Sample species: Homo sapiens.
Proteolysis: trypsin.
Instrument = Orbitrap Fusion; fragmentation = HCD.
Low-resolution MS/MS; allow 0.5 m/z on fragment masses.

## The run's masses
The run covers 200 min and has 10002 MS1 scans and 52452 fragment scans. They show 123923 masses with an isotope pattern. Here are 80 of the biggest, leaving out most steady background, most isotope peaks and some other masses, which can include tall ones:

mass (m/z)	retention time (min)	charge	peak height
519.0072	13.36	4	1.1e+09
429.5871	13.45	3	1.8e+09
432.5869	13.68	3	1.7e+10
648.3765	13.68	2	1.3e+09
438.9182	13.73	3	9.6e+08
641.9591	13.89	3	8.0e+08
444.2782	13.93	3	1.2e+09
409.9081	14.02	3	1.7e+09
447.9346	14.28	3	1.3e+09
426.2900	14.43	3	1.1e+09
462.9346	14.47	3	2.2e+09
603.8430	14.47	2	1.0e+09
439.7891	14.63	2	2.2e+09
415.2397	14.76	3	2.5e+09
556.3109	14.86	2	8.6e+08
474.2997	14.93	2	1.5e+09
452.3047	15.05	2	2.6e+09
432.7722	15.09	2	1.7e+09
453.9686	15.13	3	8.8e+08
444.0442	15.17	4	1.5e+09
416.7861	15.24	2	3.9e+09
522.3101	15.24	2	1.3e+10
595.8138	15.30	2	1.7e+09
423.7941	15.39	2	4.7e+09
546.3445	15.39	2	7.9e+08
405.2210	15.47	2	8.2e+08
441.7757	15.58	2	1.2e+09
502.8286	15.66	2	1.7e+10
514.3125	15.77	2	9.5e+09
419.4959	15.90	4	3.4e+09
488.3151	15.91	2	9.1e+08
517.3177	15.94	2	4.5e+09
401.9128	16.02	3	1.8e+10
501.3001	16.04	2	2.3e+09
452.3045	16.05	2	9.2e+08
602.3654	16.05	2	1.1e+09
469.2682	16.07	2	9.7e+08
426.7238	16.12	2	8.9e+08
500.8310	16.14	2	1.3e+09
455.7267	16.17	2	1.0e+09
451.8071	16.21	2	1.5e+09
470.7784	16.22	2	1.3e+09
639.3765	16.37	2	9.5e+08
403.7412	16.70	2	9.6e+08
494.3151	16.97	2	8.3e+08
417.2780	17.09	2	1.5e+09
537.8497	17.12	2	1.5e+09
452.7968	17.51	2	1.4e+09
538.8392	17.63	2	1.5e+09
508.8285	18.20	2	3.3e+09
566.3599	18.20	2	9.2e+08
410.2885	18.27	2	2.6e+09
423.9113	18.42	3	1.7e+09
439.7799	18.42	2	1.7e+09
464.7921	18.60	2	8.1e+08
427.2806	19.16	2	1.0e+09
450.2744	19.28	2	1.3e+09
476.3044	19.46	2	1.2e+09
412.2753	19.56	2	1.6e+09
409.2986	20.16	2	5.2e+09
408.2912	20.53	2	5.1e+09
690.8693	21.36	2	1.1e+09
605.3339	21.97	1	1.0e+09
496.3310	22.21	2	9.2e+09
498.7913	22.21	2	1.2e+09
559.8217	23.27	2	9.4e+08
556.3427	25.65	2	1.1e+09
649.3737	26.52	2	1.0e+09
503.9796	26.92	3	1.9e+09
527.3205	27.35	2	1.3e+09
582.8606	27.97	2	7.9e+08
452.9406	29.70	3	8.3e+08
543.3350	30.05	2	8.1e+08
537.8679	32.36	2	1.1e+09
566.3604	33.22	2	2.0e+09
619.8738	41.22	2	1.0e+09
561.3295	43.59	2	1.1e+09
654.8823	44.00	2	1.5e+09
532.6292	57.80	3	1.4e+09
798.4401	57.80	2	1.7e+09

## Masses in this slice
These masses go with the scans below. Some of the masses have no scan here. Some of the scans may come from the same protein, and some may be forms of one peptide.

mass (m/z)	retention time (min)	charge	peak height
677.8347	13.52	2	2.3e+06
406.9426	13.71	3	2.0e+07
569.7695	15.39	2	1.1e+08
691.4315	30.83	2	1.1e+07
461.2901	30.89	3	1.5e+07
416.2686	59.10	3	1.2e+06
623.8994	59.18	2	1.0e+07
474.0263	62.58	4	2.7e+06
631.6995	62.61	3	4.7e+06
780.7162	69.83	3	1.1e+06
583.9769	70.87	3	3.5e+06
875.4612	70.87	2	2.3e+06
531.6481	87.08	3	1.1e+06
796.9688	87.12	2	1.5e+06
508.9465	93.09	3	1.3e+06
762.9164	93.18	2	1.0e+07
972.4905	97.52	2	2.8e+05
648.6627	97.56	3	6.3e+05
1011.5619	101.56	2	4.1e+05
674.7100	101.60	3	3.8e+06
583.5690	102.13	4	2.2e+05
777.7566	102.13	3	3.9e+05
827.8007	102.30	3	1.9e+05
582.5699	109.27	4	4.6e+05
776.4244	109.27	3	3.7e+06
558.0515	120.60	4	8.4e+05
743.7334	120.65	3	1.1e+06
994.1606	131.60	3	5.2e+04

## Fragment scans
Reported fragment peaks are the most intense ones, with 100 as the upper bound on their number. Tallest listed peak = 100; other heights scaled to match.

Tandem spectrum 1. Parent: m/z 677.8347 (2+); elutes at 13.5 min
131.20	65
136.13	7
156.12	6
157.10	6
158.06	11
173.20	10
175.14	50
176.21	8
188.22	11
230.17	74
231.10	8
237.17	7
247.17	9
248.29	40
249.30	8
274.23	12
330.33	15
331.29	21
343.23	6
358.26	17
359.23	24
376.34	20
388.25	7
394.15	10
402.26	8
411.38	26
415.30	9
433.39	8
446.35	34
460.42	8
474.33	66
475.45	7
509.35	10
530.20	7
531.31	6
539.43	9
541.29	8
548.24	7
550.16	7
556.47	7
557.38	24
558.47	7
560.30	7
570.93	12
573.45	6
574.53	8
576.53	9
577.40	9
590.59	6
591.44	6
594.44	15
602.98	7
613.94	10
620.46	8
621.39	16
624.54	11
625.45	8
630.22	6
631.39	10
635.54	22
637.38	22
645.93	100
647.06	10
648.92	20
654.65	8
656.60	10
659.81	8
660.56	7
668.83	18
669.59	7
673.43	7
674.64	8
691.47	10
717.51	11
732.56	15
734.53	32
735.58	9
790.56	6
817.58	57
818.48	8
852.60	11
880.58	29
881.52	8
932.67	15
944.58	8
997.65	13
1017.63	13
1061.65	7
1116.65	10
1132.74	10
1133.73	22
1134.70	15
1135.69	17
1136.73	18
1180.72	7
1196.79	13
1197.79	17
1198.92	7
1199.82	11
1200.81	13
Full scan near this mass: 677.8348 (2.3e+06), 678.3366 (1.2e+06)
Possible identities:
1) [TMT6plex]-EDM[Oxidation]PPEHVR [0.99]
Annotation: 175.14 y1; 274.23 y2; 331.29 a1; 359.23 b1; 411.38 y3; 446.35 a2; 474.33 b2; 475.45 b2 M+1; 621.39 b3; 637.38 y5; 668.83 precursor-H2O²⁺; 734.53 y6; 735.58 y6 M+1; 944.58 b6; 1180.72 b8

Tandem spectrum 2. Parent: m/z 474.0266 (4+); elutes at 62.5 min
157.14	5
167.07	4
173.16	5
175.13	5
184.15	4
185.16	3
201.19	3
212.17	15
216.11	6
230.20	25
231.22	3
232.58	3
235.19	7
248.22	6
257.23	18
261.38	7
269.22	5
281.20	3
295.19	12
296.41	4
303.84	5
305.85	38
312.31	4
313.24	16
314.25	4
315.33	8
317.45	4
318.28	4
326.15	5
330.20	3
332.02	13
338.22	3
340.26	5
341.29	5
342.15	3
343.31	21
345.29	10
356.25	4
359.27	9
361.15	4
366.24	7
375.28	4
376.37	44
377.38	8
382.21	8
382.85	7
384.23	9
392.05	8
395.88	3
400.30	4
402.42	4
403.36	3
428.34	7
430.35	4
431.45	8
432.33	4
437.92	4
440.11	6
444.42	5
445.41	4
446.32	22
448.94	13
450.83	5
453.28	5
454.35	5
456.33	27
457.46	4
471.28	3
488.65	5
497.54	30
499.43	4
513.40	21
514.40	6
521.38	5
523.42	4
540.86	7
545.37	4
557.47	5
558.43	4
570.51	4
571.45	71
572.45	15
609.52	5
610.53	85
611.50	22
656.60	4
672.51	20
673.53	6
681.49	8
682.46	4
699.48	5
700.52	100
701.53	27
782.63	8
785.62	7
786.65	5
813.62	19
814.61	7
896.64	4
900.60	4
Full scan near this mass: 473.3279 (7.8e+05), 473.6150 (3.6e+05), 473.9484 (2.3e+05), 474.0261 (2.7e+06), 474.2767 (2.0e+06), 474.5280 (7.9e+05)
Possible identities:
1) [TMT6plex]-LLDELSPNTAPHK[TMT6plex] [0.99]
Annotation: 257.23 y2²⁺; 305.85 y3²⁺; 315.33 a1; 332.02 y7³⁺; 343.31 b1; 359.27 y1-NH3; 376.37 y1; 377.38 y1 M+1; 448.94 y6²⁺; 456.33 b2; 457.46 b2 M+1; 497.54 y7²⁺; 513.40 y2; 514.40 y2 M+1; 571.45 b3; 572.45 b3 M+1; 610.53 y3; 611.50 y3 M+1; 672.51 a4; 681.49 y4; 700.52 b4; 701.53 b4 M+1; 782.63 y5; 813.62 b5; 814.61 b5 M+1; 896.64 y6; 900.60 b6

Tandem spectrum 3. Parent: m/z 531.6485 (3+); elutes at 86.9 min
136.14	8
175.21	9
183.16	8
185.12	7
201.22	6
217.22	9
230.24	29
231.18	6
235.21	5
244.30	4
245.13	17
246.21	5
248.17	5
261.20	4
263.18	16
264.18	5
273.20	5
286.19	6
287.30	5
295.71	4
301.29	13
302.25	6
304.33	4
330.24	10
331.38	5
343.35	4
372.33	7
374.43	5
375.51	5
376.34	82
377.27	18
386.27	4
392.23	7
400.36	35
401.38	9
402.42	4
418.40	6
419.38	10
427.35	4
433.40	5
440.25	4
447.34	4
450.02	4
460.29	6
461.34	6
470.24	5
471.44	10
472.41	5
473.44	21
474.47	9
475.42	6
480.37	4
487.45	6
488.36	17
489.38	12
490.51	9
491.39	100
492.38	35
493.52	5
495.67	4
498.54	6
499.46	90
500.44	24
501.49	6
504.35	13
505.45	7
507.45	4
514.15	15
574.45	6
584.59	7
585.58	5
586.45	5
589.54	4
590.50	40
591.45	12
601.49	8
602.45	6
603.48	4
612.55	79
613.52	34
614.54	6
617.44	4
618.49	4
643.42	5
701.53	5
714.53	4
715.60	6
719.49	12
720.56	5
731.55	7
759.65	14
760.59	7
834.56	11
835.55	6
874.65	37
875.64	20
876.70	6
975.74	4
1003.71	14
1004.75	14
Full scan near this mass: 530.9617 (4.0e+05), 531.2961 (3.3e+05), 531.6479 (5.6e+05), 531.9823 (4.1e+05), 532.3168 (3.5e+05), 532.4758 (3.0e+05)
Possible identities:
1) [TMT6plex]-AVVLFDEVDK[TMT6plex] [0.99]
Annotation: 301.29 b1; 376.34 y1; 377.27 y1 M+1; 400.36 b2; 401.38 b2 M+1; 471.44 a3; 473.44 y2-H2O; 474.47 y2-H2O M+1; 491.39 y2; 492.38 y2 M+1; 499.46 b3; 500.44 b3 M+1; 590.50 y3; 591.45 y3 M+1; 612.55 b4; 613.52 b4 M+1; 701.53 y4-H2O; 719.49 y4; 720.56 y4 M+1; 759.65 b5; 760.59 b5 M+1; 834.56 y5; 835.55 y5 M+1; 874.65 b6; 875.64 b6 M+1; 1003.71 b7

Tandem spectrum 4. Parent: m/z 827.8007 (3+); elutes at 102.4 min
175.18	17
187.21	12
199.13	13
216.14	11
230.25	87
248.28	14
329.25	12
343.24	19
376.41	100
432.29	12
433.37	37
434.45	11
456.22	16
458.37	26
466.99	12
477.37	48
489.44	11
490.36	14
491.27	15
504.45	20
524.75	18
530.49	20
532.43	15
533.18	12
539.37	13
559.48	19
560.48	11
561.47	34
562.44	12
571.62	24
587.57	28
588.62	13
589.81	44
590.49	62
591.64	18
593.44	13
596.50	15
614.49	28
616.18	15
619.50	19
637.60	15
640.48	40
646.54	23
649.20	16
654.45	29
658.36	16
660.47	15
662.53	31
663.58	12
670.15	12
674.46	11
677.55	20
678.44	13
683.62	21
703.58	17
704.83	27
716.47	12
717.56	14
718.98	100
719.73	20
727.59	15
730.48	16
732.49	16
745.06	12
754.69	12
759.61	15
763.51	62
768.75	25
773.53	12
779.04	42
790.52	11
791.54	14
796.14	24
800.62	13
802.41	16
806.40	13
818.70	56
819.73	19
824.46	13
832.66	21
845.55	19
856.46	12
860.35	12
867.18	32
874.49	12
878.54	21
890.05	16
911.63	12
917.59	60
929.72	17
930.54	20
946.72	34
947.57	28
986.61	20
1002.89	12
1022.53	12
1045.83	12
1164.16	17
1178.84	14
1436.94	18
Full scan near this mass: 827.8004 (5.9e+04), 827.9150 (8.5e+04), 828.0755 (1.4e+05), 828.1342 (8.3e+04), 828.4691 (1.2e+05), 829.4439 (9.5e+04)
Possible identities:
1) [TMT6plex]-K[TMT6plex]PTFMDEEVQS[Formyl]ILTK[TMT6plex] [0.90]
Annotation: 376.41 y1; 466.99 b4²⁺; 477.37 y2; 532.43 b5²⁺; 587.57 b1; 588.62 b1 M+1; 589.81 b6²⁺; 590.49 y3; 591.64 y3 M+1; 654.45 b7²⁺; 703.58 y4; 718.98 b8²⁺; 768.75 b9²⁺; 800.62 y5-H2O; 818.70 y5; 819.73 y5 M+1; 832.66 b10²⁺; 890.05 b11²⁺; 946.72 y6; 1045.83 y7 or b5-H2O; 1178.84 b6; 1436.94 b8

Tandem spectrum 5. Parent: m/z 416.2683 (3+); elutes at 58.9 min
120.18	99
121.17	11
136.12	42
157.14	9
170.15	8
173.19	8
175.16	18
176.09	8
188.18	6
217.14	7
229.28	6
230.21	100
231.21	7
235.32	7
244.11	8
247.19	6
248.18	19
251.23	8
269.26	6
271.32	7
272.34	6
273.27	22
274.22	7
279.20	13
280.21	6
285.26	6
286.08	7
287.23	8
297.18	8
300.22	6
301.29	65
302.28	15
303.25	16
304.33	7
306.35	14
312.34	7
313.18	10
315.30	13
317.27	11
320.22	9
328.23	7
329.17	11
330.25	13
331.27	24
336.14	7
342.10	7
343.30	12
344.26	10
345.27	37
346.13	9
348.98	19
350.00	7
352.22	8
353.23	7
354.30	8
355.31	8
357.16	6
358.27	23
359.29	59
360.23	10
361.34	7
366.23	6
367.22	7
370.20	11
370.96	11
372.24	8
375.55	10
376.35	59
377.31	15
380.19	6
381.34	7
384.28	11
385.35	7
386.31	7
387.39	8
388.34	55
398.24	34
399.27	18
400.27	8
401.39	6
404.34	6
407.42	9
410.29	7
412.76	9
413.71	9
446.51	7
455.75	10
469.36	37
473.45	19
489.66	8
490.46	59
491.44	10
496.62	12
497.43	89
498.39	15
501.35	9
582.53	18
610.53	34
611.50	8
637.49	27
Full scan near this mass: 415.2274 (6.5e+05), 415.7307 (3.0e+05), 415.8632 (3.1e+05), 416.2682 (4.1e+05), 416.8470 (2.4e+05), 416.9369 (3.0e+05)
Possible identities:
1) [TMT6plex]-APVLFNK[TMT6plex] [0.95]
Annotation: 120.18 imm. F; 273.27 a1; 301.29 b1; 376.35 y1; 377.31 y1 M+1; 398.24 b2; 469.36 a3; 490.46 y2; 491.44 y2 M+1; 497.43 b3; 498.39 b3 M+1; 610.53 b4; 611.50 b4 M+1; 637.49 y3

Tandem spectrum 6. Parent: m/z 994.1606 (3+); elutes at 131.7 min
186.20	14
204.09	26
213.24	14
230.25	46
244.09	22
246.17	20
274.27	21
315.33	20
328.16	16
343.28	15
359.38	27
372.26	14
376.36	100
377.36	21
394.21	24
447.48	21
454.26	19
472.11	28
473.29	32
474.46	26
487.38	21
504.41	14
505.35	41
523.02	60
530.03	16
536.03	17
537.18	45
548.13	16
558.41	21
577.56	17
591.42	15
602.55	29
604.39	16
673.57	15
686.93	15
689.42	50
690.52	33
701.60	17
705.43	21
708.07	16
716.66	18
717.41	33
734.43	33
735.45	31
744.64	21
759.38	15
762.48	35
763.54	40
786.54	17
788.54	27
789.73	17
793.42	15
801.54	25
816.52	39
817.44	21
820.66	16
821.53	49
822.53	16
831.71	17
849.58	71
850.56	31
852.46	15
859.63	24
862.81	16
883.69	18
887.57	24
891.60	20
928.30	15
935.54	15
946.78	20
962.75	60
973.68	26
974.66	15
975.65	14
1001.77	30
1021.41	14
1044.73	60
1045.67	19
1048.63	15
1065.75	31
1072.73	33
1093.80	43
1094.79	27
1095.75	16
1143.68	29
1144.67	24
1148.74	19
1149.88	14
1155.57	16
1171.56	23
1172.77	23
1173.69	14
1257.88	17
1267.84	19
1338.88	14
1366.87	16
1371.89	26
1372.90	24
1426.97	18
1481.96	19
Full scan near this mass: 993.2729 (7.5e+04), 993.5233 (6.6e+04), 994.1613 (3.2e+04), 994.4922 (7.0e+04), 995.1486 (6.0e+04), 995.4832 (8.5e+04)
Possible identities:
1) [TMT6plex]-AEGSDVANAVLDGADC[Carbamidomethyl]IMLS[Formyl]GETAK[TMT6plex] [0.60]
2) [TMT6plex]-AEGSDVANAVLDGADC[Carbamidomethyl]IMLSGET[Formyl]AK[TMT6plex] [0.15]
3) other [0.25]
The doubt is over which residue is modified.
Annotation (best match): 359.38 y1-NH3; 376.36 y1; 377.36 y1 M+1; 447.48 y2; 487.38 b3; 523.02 b9²⁺; 689.42 b5; 734.43 y5; 788.54 b6; 789.73 b6 M+1; 849.58 y6; 850.56 y6 M+1; 859.63 b7; 962.75 y7; 973.68 b8; 974.66 b8 M+1; 1044.73 b9; 1045.67 b9 M+1; 1093.80 y8; 1094.79 y8 M+1; 1143.68 b10; 1144.67 b10 M+1; 1366.87 y10; 1371.89 b12; 1372.90 b12 M+1; 1481.96 y11

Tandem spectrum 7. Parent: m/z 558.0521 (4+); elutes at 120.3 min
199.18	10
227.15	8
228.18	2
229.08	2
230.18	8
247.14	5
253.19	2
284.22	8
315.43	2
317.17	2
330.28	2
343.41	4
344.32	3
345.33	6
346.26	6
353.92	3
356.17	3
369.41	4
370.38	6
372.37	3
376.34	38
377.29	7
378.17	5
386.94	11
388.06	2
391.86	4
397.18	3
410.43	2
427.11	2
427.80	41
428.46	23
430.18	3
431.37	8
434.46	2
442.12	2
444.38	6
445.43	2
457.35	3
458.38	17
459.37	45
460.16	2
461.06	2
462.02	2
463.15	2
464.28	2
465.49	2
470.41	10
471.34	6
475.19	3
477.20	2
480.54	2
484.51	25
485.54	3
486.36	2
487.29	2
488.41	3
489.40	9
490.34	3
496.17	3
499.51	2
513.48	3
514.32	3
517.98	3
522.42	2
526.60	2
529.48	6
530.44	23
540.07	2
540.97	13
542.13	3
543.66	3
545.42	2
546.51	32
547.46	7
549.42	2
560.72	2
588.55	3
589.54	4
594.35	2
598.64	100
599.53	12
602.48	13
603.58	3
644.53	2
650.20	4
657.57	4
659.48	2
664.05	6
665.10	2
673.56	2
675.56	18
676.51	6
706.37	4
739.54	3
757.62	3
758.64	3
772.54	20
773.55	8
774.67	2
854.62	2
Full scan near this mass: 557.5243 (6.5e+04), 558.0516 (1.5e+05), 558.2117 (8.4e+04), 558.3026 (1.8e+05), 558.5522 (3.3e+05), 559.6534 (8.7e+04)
Possible identities:
1) [TMT6plex]-AAVMHDILDMMPEGIK[TMT6plex] [0.99]
Annotation: 372.37 b2; 376.34 y1; 377.29 y1 M+1; 386.94 y5²⁺; 427.80 b6²⁺; 484.51 b7²⁺; 489.40 y2; 490.34 y2 M+1; 540.97 b8²⁺; 546.51 y3; 547.46 y3 M+1; 598.64 b9²⁺; 602.48 b4; 603.58 b4 M+1; 675.56 y4; 676.51 y4 M+1; 739.54 b5; 772.54 y5; 773.55 y5 M+1; 854.62 b6

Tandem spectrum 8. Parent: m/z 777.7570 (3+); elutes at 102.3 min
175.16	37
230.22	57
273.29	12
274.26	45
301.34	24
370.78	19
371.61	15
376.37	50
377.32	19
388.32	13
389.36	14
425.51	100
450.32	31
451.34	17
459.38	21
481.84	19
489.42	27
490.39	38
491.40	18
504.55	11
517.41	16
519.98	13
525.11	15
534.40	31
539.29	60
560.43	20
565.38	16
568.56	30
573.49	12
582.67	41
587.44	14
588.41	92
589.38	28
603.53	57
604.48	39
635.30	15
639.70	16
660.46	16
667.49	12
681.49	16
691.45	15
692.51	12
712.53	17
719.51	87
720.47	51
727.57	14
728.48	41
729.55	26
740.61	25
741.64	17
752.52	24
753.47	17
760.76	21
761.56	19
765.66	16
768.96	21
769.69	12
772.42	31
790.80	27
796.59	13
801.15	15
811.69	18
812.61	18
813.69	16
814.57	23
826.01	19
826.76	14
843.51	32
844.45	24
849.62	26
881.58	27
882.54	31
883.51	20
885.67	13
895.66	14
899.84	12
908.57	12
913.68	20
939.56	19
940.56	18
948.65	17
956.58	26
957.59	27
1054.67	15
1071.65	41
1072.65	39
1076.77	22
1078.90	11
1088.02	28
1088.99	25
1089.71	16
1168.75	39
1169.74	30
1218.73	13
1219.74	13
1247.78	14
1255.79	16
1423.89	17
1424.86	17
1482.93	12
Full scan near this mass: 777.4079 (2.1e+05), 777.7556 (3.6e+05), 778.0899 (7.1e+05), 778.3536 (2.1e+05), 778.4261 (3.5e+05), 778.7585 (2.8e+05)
Possible identities:
1) [TMT6plex]-K[TMT6plex]FDLNSPW[Trp->Kynurenin]EAFPVYR [0.90]
Annotation: 175.16 y1; 425.51 b3²⁺; 481.84 b4²⁺; 517.41 y4-NH3; 534.40 y4; 539.29 b5²⁺; 582.67 b6²⁺; 587.44 b1; 681.49 y5; 752.52 y6; 826.01 b10²⁺; 849.62 b3; 881.58 y7; 899.84 b11²⁺; 1071.65 y8; 1076.77 b5; 1168.75 y9; 1169.74 y9 M+1; 1255.79 y10; 1482.93 y12

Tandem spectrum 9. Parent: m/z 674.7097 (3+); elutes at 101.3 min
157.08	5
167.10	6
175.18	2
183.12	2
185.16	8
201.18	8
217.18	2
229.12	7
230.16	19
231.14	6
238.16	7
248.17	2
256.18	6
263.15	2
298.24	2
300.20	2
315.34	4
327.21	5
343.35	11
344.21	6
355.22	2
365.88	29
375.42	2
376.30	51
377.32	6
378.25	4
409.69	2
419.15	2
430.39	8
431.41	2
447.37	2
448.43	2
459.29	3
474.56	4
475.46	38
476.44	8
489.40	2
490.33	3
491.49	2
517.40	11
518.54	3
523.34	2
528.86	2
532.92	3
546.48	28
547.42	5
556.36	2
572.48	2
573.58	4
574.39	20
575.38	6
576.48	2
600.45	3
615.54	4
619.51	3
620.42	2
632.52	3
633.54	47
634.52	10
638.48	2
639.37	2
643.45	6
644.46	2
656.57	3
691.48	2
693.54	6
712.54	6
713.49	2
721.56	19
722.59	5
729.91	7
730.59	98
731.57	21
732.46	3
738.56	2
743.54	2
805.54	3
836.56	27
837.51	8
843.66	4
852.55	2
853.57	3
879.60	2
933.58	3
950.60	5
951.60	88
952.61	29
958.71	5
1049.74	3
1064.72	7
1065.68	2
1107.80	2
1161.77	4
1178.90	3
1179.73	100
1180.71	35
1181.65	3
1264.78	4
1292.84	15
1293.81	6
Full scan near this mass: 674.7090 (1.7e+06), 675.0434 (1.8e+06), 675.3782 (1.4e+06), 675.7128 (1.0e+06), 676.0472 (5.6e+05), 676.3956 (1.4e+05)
Possible identities:
1) [TMT6plex]-LSSGFDDIDLPSAVK[TMT6plex] [0.99]
Annotation: 315.34 a1; 343.35 b1; 365.88 y5²⁺; 376.30 y1; 377.32 y1 M+1; 430.39 b2; 431.41 b2 M+1; 475.46 y2; 489.40 a3; 517.40 b3; 518.54 b3 M+1; 532.92 b8²⁺; 546.48 y3; 547.42 y3 M+1; 574.39 b4; 575.38 b4 M+1; 615.54 y4-H2O; 633.54 y4; 634.52 y4 M+1; 712.54 y5-H2O; 713.49 y5-H2O M+1; 721.56 b5; 722.59 b5 M+1; 730.59 y5; 731.57 y5 M+1; 836.56 b6; 837.51 b6 M+1; 843.66 y6; 933.58 b7-H2O; 951.60 b7; 952.61 b7 M+1; 958.71 y7; 1064.72 b8; 1065.68 b8 M+1; 1179.73 b9; 1180.71 b9 M+1; 1292.84 b10; 1293.81 b10 M+1

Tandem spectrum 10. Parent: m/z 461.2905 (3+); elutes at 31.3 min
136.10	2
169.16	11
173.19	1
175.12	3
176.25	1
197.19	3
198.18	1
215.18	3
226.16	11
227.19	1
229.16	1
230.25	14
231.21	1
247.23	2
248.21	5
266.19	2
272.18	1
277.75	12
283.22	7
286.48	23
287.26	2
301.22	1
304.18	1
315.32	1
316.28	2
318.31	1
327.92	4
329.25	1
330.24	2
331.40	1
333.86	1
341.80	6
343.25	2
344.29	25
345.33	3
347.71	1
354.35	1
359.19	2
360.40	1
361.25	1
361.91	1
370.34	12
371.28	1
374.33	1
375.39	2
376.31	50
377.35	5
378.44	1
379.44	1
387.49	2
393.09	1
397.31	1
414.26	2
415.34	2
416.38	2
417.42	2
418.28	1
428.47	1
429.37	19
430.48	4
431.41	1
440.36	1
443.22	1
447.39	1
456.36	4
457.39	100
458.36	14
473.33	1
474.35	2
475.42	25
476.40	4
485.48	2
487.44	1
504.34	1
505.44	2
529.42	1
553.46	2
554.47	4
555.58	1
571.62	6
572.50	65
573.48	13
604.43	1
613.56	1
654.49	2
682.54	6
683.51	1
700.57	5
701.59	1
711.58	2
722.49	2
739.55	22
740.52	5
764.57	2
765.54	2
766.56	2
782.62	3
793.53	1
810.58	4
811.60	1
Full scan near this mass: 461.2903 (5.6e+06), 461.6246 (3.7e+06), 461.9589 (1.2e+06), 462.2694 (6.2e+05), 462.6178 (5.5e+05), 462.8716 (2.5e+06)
Possible identities:
1) [TMT6plex]-NIPQGAPVK[TMT6plex] [0.99]
Annotation: 277.75 b3²⁺ or y3-H2O²⁺; 344.29 b1; 370.34 b5²⁺; 376.31 y1; 377.35 y1 M+1; 429.37 a2; 457.39 b2; 458.36 b2 M+1; 475.42 y2; 476.40 y2 M+1; 572.50 y3; 573.48 y3 M+1; 682.54 b4; 683.51 b4 M+1; 700.57 y5; 701.59 y5 M+1; 722.49 b5-NH3; 739.55 b5; 740.52 b5 M+1; 810.58 b6; 811.60 b6 M+1

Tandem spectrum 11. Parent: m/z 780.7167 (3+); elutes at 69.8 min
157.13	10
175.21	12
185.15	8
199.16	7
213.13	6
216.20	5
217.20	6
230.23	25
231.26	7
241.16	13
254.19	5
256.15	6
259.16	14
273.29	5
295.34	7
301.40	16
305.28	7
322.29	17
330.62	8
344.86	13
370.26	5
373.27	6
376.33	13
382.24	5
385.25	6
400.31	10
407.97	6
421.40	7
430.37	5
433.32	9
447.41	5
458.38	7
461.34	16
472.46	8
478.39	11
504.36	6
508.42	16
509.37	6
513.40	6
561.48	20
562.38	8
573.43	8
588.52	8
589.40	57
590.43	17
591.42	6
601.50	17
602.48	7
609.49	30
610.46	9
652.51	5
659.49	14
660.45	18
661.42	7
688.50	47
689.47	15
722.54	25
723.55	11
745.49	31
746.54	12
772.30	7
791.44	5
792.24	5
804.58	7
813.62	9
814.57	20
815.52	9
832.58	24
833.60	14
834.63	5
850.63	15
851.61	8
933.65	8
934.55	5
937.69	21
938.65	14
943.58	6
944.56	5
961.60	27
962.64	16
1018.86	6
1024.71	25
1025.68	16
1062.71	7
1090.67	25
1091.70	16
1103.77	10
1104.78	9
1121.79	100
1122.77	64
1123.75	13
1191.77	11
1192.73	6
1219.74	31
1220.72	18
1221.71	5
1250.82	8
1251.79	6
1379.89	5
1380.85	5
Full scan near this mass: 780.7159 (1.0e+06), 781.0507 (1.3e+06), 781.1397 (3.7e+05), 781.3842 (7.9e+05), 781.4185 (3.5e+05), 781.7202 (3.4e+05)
Possible identities:
1) [TMT6plex]-AC[Carbamidomethyl]QVGSEEEPSSQLTSVFR [0.99]
Annotation: 175.21 y1; 273.29 a1; 301.40 b1; 322.29 y2; 344.86 b4²⁺; 421.40 y3; 433.32 a2; 461.34 b2; 508.42 y4; 509.37 y4 M+1; 561.48 a3 or y10²⁺; 589.40 b3; 590.43 b3 M+1; 601.50 b9-H2O²⁺; 609.49 y5; 688.50 b4; 689.47 b4 M+1; 722.54 y6; 723.55 y6 M+1; 745.49 b5; 746.54 b5 M+1; 804.58 a6; 814.57 b6-H2O; 832.58 b6; 850.63 y7; 851.61 y7 M+1; 933.65 a7; 937.69 y8; 938.65 y8 M+1; 943.58 b7-H2O; 961.60 b7; 962.64 b7 M+1; 1024.71 y9; 1025.68 y9 M+1; 1090.67 b8; 1091.70 b8 M+1; 1103.77 y10-H2O; 1104.78 y10-H2O M+1; 1121.79 y10; 1122.77 y10 M+1; 1219.74 b9; 1220.72 b9 M+1; 1250.82 y11; 1251.79 y11 M+1; 1379.89 y12; 1380.85 y12 M+1

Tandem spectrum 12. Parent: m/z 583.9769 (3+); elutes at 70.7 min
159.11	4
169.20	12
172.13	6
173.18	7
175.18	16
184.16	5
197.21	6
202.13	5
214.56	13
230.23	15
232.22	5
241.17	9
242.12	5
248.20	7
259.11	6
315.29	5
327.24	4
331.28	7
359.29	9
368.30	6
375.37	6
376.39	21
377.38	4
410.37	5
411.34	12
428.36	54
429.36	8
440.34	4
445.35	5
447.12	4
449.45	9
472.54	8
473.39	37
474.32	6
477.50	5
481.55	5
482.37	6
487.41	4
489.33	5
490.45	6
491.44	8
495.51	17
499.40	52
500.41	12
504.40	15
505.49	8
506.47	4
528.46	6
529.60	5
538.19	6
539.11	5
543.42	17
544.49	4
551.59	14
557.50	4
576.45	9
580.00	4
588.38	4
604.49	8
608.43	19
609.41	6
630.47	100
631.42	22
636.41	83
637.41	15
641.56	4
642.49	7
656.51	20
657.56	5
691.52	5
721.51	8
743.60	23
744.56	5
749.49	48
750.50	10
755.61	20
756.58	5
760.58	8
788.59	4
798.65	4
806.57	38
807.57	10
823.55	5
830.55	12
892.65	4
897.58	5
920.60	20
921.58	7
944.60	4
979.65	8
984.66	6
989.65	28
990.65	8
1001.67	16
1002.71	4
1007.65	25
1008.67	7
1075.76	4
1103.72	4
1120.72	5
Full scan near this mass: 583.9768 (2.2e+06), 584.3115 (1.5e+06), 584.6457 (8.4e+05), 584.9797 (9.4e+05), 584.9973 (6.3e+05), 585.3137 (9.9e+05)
Possible identities:
1) [TMT6plex]-ENYLGNSLMAPVGR [0.99]
Annotation: 175.18 y1; 232.22 y2; 331.28 y3; 359.29 b1; 410.37 y4-H2O; 411.34 y4-NH3; 428.36 y4; 429.36 y4 M+1; 445.35 a2; 473.39 b2; 474.32 b2 M+1; 482.37 y5-NH3; 495.51 b7-H2O²⁺; 499.40 y5; 500.41 y5 M+1; 504.40 b7²⁺; 608.43 a3; 630.47 y6; 631.42 y6 M+1; 636.41 b3; 637.41 b3 M+1; 743.60 y7; 744.56 y7 M+1; 749.49 b4; 750.50 b4 M+1; 806.57 b5; 807.57 b5 M+1; 830.55 y8; 920.60 b6; 921.58 b6 M+1; 944.60 y9; 989.65 b7-H2O; 990.65 b7-H2O M+1; 1001.67 y10; 1002.71 y10 M+1; 1007.65 b7; 1008.67 b7 M+1; 1120.72 b8

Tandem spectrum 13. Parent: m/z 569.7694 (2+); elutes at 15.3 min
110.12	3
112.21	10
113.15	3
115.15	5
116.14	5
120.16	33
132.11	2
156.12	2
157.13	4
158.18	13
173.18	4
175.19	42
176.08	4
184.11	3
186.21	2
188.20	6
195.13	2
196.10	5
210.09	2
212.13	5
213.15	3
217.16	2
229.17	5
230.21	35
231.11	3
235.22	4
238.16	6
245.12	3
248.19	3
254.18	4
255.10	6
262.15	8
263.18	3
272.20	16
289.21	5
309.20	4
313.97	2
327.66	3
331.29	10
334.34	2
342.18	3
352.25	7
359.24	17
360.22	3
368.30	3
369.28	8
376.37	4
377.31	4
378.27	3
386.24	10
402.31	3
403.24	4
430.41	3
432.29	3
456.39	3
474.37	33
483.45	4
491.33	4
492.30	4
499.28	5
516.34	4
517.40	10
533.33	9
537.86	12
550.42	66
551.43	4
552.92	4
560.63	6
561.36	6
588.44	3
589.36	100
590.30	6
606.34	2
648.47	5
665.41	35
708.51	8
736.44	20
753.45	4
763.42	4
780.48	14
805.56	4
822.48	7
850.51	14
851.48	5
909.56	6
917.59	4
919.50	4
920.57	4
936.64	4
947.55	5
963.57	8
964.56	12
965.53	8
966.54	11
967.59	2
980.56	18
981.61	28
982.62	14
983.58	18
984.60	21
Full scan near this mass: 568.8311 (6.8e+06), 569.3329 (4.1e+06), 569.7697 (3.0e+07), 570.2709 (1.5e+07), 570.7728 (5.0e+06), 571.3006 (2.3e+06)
Possible identities:
1) [TMT6plex]-EDDFNNR [0.99]
Annotation: 120.16 imm. F; 158.18 y1-NH3; 175.19 y1; 272.20 y2-NH3; 289.21 y2; 331.29 a1; 359.24 b1; 360.22 b1 M+1; 386.24 y3-NH3; 403.24 y3; 456.39 b2-H2O; 474.37 b2; 533.33 y4-NH3; 550.42 y4; 551.43 y4 M+1; 589.36 b3; 590.30 b3 M+1; 665.41 y5; 736.44 b4; 763.42 y6-NH3; 780.48 y6; 850.51 b5; 851.48 b5 M+1; 947.55 b6-NH3; 964.56 b6; 965.53 b6 M+1

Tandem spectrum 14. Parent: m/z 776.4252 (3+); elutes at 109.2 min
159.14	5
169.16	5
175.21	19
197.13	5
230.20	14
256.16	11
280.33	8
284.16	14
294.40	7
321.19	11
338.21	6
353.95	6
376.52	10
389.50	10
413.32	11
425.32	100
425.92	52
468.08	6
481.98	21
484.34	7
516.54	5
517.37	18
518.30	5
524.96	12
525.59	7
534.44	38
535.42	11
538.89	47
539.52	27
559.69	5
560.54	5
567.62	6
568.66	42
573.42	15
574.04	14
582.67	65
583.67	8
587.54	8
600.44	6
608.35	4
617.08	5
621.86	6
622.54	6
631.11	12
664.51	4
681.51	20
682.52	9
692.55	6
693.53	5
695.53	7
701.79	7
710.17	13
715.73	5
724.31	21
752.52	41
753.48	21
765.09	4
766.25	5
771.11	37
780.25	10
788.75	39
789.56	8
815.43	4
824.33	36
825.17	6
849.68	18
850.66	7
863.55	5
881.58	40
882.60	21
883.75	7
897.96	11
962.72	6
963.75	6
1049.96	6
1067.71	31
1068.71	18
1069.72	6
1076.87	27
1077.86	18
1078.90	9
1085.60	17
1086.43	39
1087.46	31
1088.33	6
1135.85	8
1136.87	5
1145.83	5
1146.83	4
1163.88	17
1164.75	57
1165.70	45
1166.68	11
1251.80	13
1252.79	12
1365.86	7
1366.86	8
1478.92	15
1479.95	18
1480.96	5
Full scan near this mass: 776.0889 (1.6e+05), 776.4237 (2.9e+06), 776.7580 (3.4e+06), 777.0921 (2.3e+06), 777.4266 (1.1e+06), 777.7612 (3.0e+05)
Against scan 8, the neutral mass is about 4.00 Da lighter. The peaks in common include that scan's b4²⁺, b5, b5²⁺, y1, y4, y5, y6 and y7. Moved by the same mass, divided by the ion's charge: scan 8's b10²⁺ to 824.33, b11²⁺ to 897.96, y8 to 1067.71, y9 to 1164.75, y10 to 1251.80.
Possible identities:
1) [TMT6plex]-K[TMT6plex]FDLNSPWEAFPVYR [0.99]
Annotation: 159.14 imm. W; 175.21 y1; 294.40 b1²⁺; 321.19 y2-NH3; 338.21 y2; 425.32 b3²⁺; 481.98 b4²⁺; 517.37 y4-NH3; 518.30 y4-NH3 M+1; 534.44 y4; 535.42 y4 M+1; 538.89 b5²⁺; 582.67 b6²⁺ or y9²⁺; 587.54 b1; 631.11 b7²⁺; 664.51 y5-NH3; 681.51 y5; 682.52 y5 M+1; 724.31 b8²⁺; 752.52 y6; 753.48 y6 M+1; 788.75 b9²⁺; 824.33 b10²⁺; 849.68 b3; 850.66 b3 M+1; 863.55 y7-H2O; 881.58 y7; 882.60 y7 M+1; 897.96 b11²⁺; 962.72 b4; 1067.71 y8; 1068.71 y8 M+1; 1076.87 b5; 1077.86 b5 M+1; 1135.85 a6; 1145.83 b6-H2O; 1163.88 b6; 1164.75 y9; 1165.70 y9 M+1; 1251.80 y10; 1252.79 y10 M+1; 1365.86 y11; 1478.92 y12

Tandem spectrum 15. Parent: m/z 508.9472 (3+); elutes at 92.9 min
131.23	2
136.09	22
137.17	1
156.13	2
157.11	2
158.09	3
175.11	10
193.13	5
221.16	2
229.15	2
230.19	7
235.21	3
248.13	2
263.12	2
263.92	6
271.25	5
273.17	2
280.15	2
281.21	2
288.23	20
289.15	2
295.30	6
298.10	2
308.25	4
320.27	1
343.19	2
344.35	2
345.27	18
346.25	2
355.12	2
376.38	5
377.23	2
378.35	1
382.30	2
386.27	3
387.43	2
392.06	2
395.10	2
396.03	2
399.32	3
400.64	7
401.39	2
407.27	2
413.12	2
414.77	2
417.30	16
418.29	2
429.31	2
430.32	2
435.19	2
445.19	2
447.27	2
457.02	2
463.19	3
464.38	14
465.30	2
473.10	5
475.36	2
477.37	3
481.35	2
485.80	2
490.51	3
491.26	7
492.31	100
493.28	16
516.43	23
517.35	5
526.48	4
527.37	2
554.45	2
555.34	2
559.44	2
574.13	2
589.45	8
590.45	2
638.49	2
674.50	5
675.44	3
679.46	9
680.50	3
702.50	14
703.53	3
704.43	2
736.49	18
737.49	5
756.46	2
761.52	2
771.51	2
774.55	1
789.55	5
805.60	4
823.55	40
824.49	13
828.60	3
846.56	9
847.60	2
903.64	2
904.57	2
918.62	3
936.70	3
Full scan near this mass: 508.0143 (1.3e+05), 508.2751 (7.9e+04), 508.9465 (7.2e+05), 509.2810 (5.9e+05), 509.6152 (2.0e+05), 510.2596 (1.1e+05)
Possible identities:
1) [TMT6plex]-DFPLSGYVELR [0.99]
Annotation: 136.09 imm. Y; 175.11 y1; 271.25 y2-NH3; 288.23 y2; 345.27 b1; 399.32 y3-H2O; 417.30 y3; 418.29 y3 M+1; 464.38 a2; 492.31 b2; 493.28 b2 M+1; 516.43 y4; 589.45 b3; 590.45 b3 M+1; 679.46 y5; 680.50 y5 M+1; 702.50 b4; 703.53 b4 M+1; 736.49 y6; 737.49 y6 M+1; 789.55 b5; 823.55 y7; 824.49 y7 M+1; 846.56 b6; 847.60 b6 M+1; 918.62 y8-H2O; 936.70 y8

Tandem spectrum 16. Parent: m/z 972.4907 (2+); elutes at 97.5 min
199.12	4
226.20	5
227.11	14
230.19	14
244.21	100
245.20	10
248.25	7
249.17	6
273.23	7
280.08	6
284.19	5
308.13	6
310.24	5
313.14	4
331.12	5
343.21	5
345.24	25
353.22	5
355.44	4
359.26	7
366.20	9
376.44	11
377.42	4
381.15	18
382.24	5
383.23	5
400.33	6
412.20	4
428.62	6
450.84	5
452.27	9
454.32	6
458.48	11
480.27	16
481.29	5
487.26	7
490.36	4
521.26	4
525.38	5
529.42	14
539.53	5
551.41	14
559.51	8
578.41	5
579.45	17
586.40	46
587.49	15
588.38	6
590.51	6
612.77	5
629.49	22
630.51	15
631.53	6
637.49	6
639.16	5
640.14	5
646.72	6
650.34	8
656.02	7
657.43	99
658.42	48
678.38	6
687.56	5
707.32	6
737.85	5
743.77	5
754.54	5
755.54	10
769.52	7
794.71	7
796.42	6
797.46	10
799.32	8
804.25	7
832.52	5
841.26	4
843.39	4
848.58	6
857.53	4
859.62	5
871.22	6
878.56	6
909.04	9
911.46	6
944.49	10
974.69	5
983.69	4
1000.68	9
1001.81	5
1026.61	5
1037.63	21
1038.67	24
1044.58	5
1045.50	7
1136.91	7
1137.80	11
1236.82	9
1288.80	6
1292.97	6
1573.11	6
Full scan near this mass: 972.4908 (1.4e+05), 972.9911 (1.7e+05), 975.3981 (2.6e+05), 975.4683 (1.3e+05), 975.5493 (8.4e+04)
Possible identities:
1) [TMT6plex]-DLAGAPPGEVVGC[Carbamidomethyl]FTPQ [0.99]
Annotation: 226.20 y2-H2O; 227.11 y2-NH3; 244.21 y2; 345.24 y3 or b1; 458.48 b2; 529.42 b3; 586.40 b4; 587.49 b4 M+1; 629.49 a5; 657.43 b5; 658.42 b5 M+1; 754.54 b6; 1037.63 b9

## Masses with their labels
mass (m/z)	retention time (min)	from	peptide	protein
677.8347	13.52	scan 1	[TMT6plex]-EDM[Oxidation]PPEHVR	PRPF8
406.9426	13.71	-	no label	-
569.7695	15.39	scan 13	[TMT6plex]-EDDFNNR	CLPB
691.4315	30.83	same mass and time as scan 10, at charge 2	[TMT6plex]-NIPQGAPVK[TMT6plex]	NNT
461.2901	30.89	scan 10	[TMT6plex]-NIPQGAPVK[TMT6plex]	NNT
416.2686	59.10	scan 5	[TMT6plex]-APVLFNK[TMT6plex]	NNT
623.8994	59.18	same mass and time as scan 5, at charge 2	[TMT6plex]-APVLFNK[TMT6plex]	NNT
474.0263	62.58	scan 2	[TMT6plex]-LLDELSPNTAPHK[TMT6plex]	FECH
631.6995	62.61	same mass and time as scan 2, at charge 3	[TMT6plex]-LLDELSPNTAPHK[TMT6plex]	FECH
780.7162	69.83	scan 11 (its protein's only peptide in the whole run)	[TMT6plex]-AC[Carbamidomethyl]QVGSEEEPSSQLTSVFR	MMS22L (rests on one peptide)
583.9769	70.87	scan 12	[TMT6plex]-ENYLGNSLMAPVGR	MMTAG2
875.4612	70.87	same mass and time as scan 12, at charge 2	[TMT6plex]-ENYLGNSLMAPVGR	MMTAG2
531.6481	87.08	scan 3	[TMT6plex]-AVVLFDEVDK[TMT6plex]	CLPB
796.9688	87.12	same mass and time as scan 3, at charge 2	[TMT6plex]-AVVLFDEVDK[TMT6plex]	CLPB
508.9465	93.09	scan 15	[TMT6plex]-DFPLSGYVELR	NDUFS3
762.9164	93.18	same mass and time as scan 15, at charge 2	[TMT6plex]-DFPLSGYVELR	NDUFS3
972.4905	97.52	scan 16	[TMT6plex]-DLAGAPPGEVVGC[Carbamidomethyl]FTPQ	PKP3
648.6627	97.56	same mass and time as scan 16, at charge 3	[TMT6plex]-DLAGAPPGEVVGC[Carbamidomethyl]FTPQ	PKP3
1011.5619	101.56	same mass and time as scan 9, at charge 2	[TMT6plex]-LSSGFDDIDLPSAVK[TMT6plex]	PKP3
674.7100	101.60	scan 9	[TMT6plex]-LSSGFDDIDLPSAVK[TMT6plex]	PKP3
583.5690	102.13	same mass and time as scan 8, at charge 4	[TMT6plex]-K[TMT6plex]FDLNSPW[Trp->Kynurenin]EAFPVYR	NDUFS3
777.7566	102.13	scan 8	[TMT6plex]-K[TMT6plex]FDLNSPW[Trp->Kynurenin]EAFPVYR	NDUFS3
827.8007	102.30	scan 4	[TMT6plex]-K[TMT6plex]PTFMDEEVQS[Formyl]ILTK[TMT6plex]	MRPS22
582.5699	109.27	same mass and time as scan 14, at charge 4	[TMT6plex]-K[TMT6plex]FDLNSPWEAFPVYR	NDUFS3
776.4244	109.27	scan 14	[TMT6plex]-K[TMT6plex]FDLNSPWEAFPVYR	NDUFS3
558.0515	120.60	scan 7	[TMT6plex]-AAVMHDILDMMPEGIK[TMT6plex]	PRPF8
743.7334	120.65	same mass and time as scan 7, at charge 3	[TMT6plex]-AAVMHDILDMMPEGIK[TMT6plex]	PRPF8
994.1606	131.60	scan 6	[TMT6plex]-AEGSDVANAVLDGADC[Carbamidomethyl]IMLS[Formyl]GETAK[TMT6plex] (uncertain)	PKM, if the peptide is right

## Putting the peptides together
- Scans 1 and 7: 2 peptides of Pre-mRNA-processing-splicing factor 8 (PRPF8, Q6P2Q9). These scans cover residues 59-67 and 687-702 of its 2335 residues.
- Scans 3 and 13: 2 peptides of Mitochondrial disaggregase (CLPB, Q9H078). These scans cover residues 251-257 and 449-458 of its 707 residues.
- Scans 5 and 10: 2 peptides of NAD(P) transhydrogenase, mitochondrial (NNT, Q13423). These scans cover residues 325-331 and 443-451 of its 1086 residues.
- Scans 8, 14 and 15: 2 peptides of NADH dehydrogenase [ubiquinone] iron-sulfur protein 3, mitochondrial (NDUFS3, O75489). These scans cover residues 201-211 and 232-246 of its 264 residues.
- Scans 9 and 16: 2 peptides of Plakophilin-3 (PKP3, Q9Y446). These scans cover residues 312-326 and 557-573 of its 797 residues.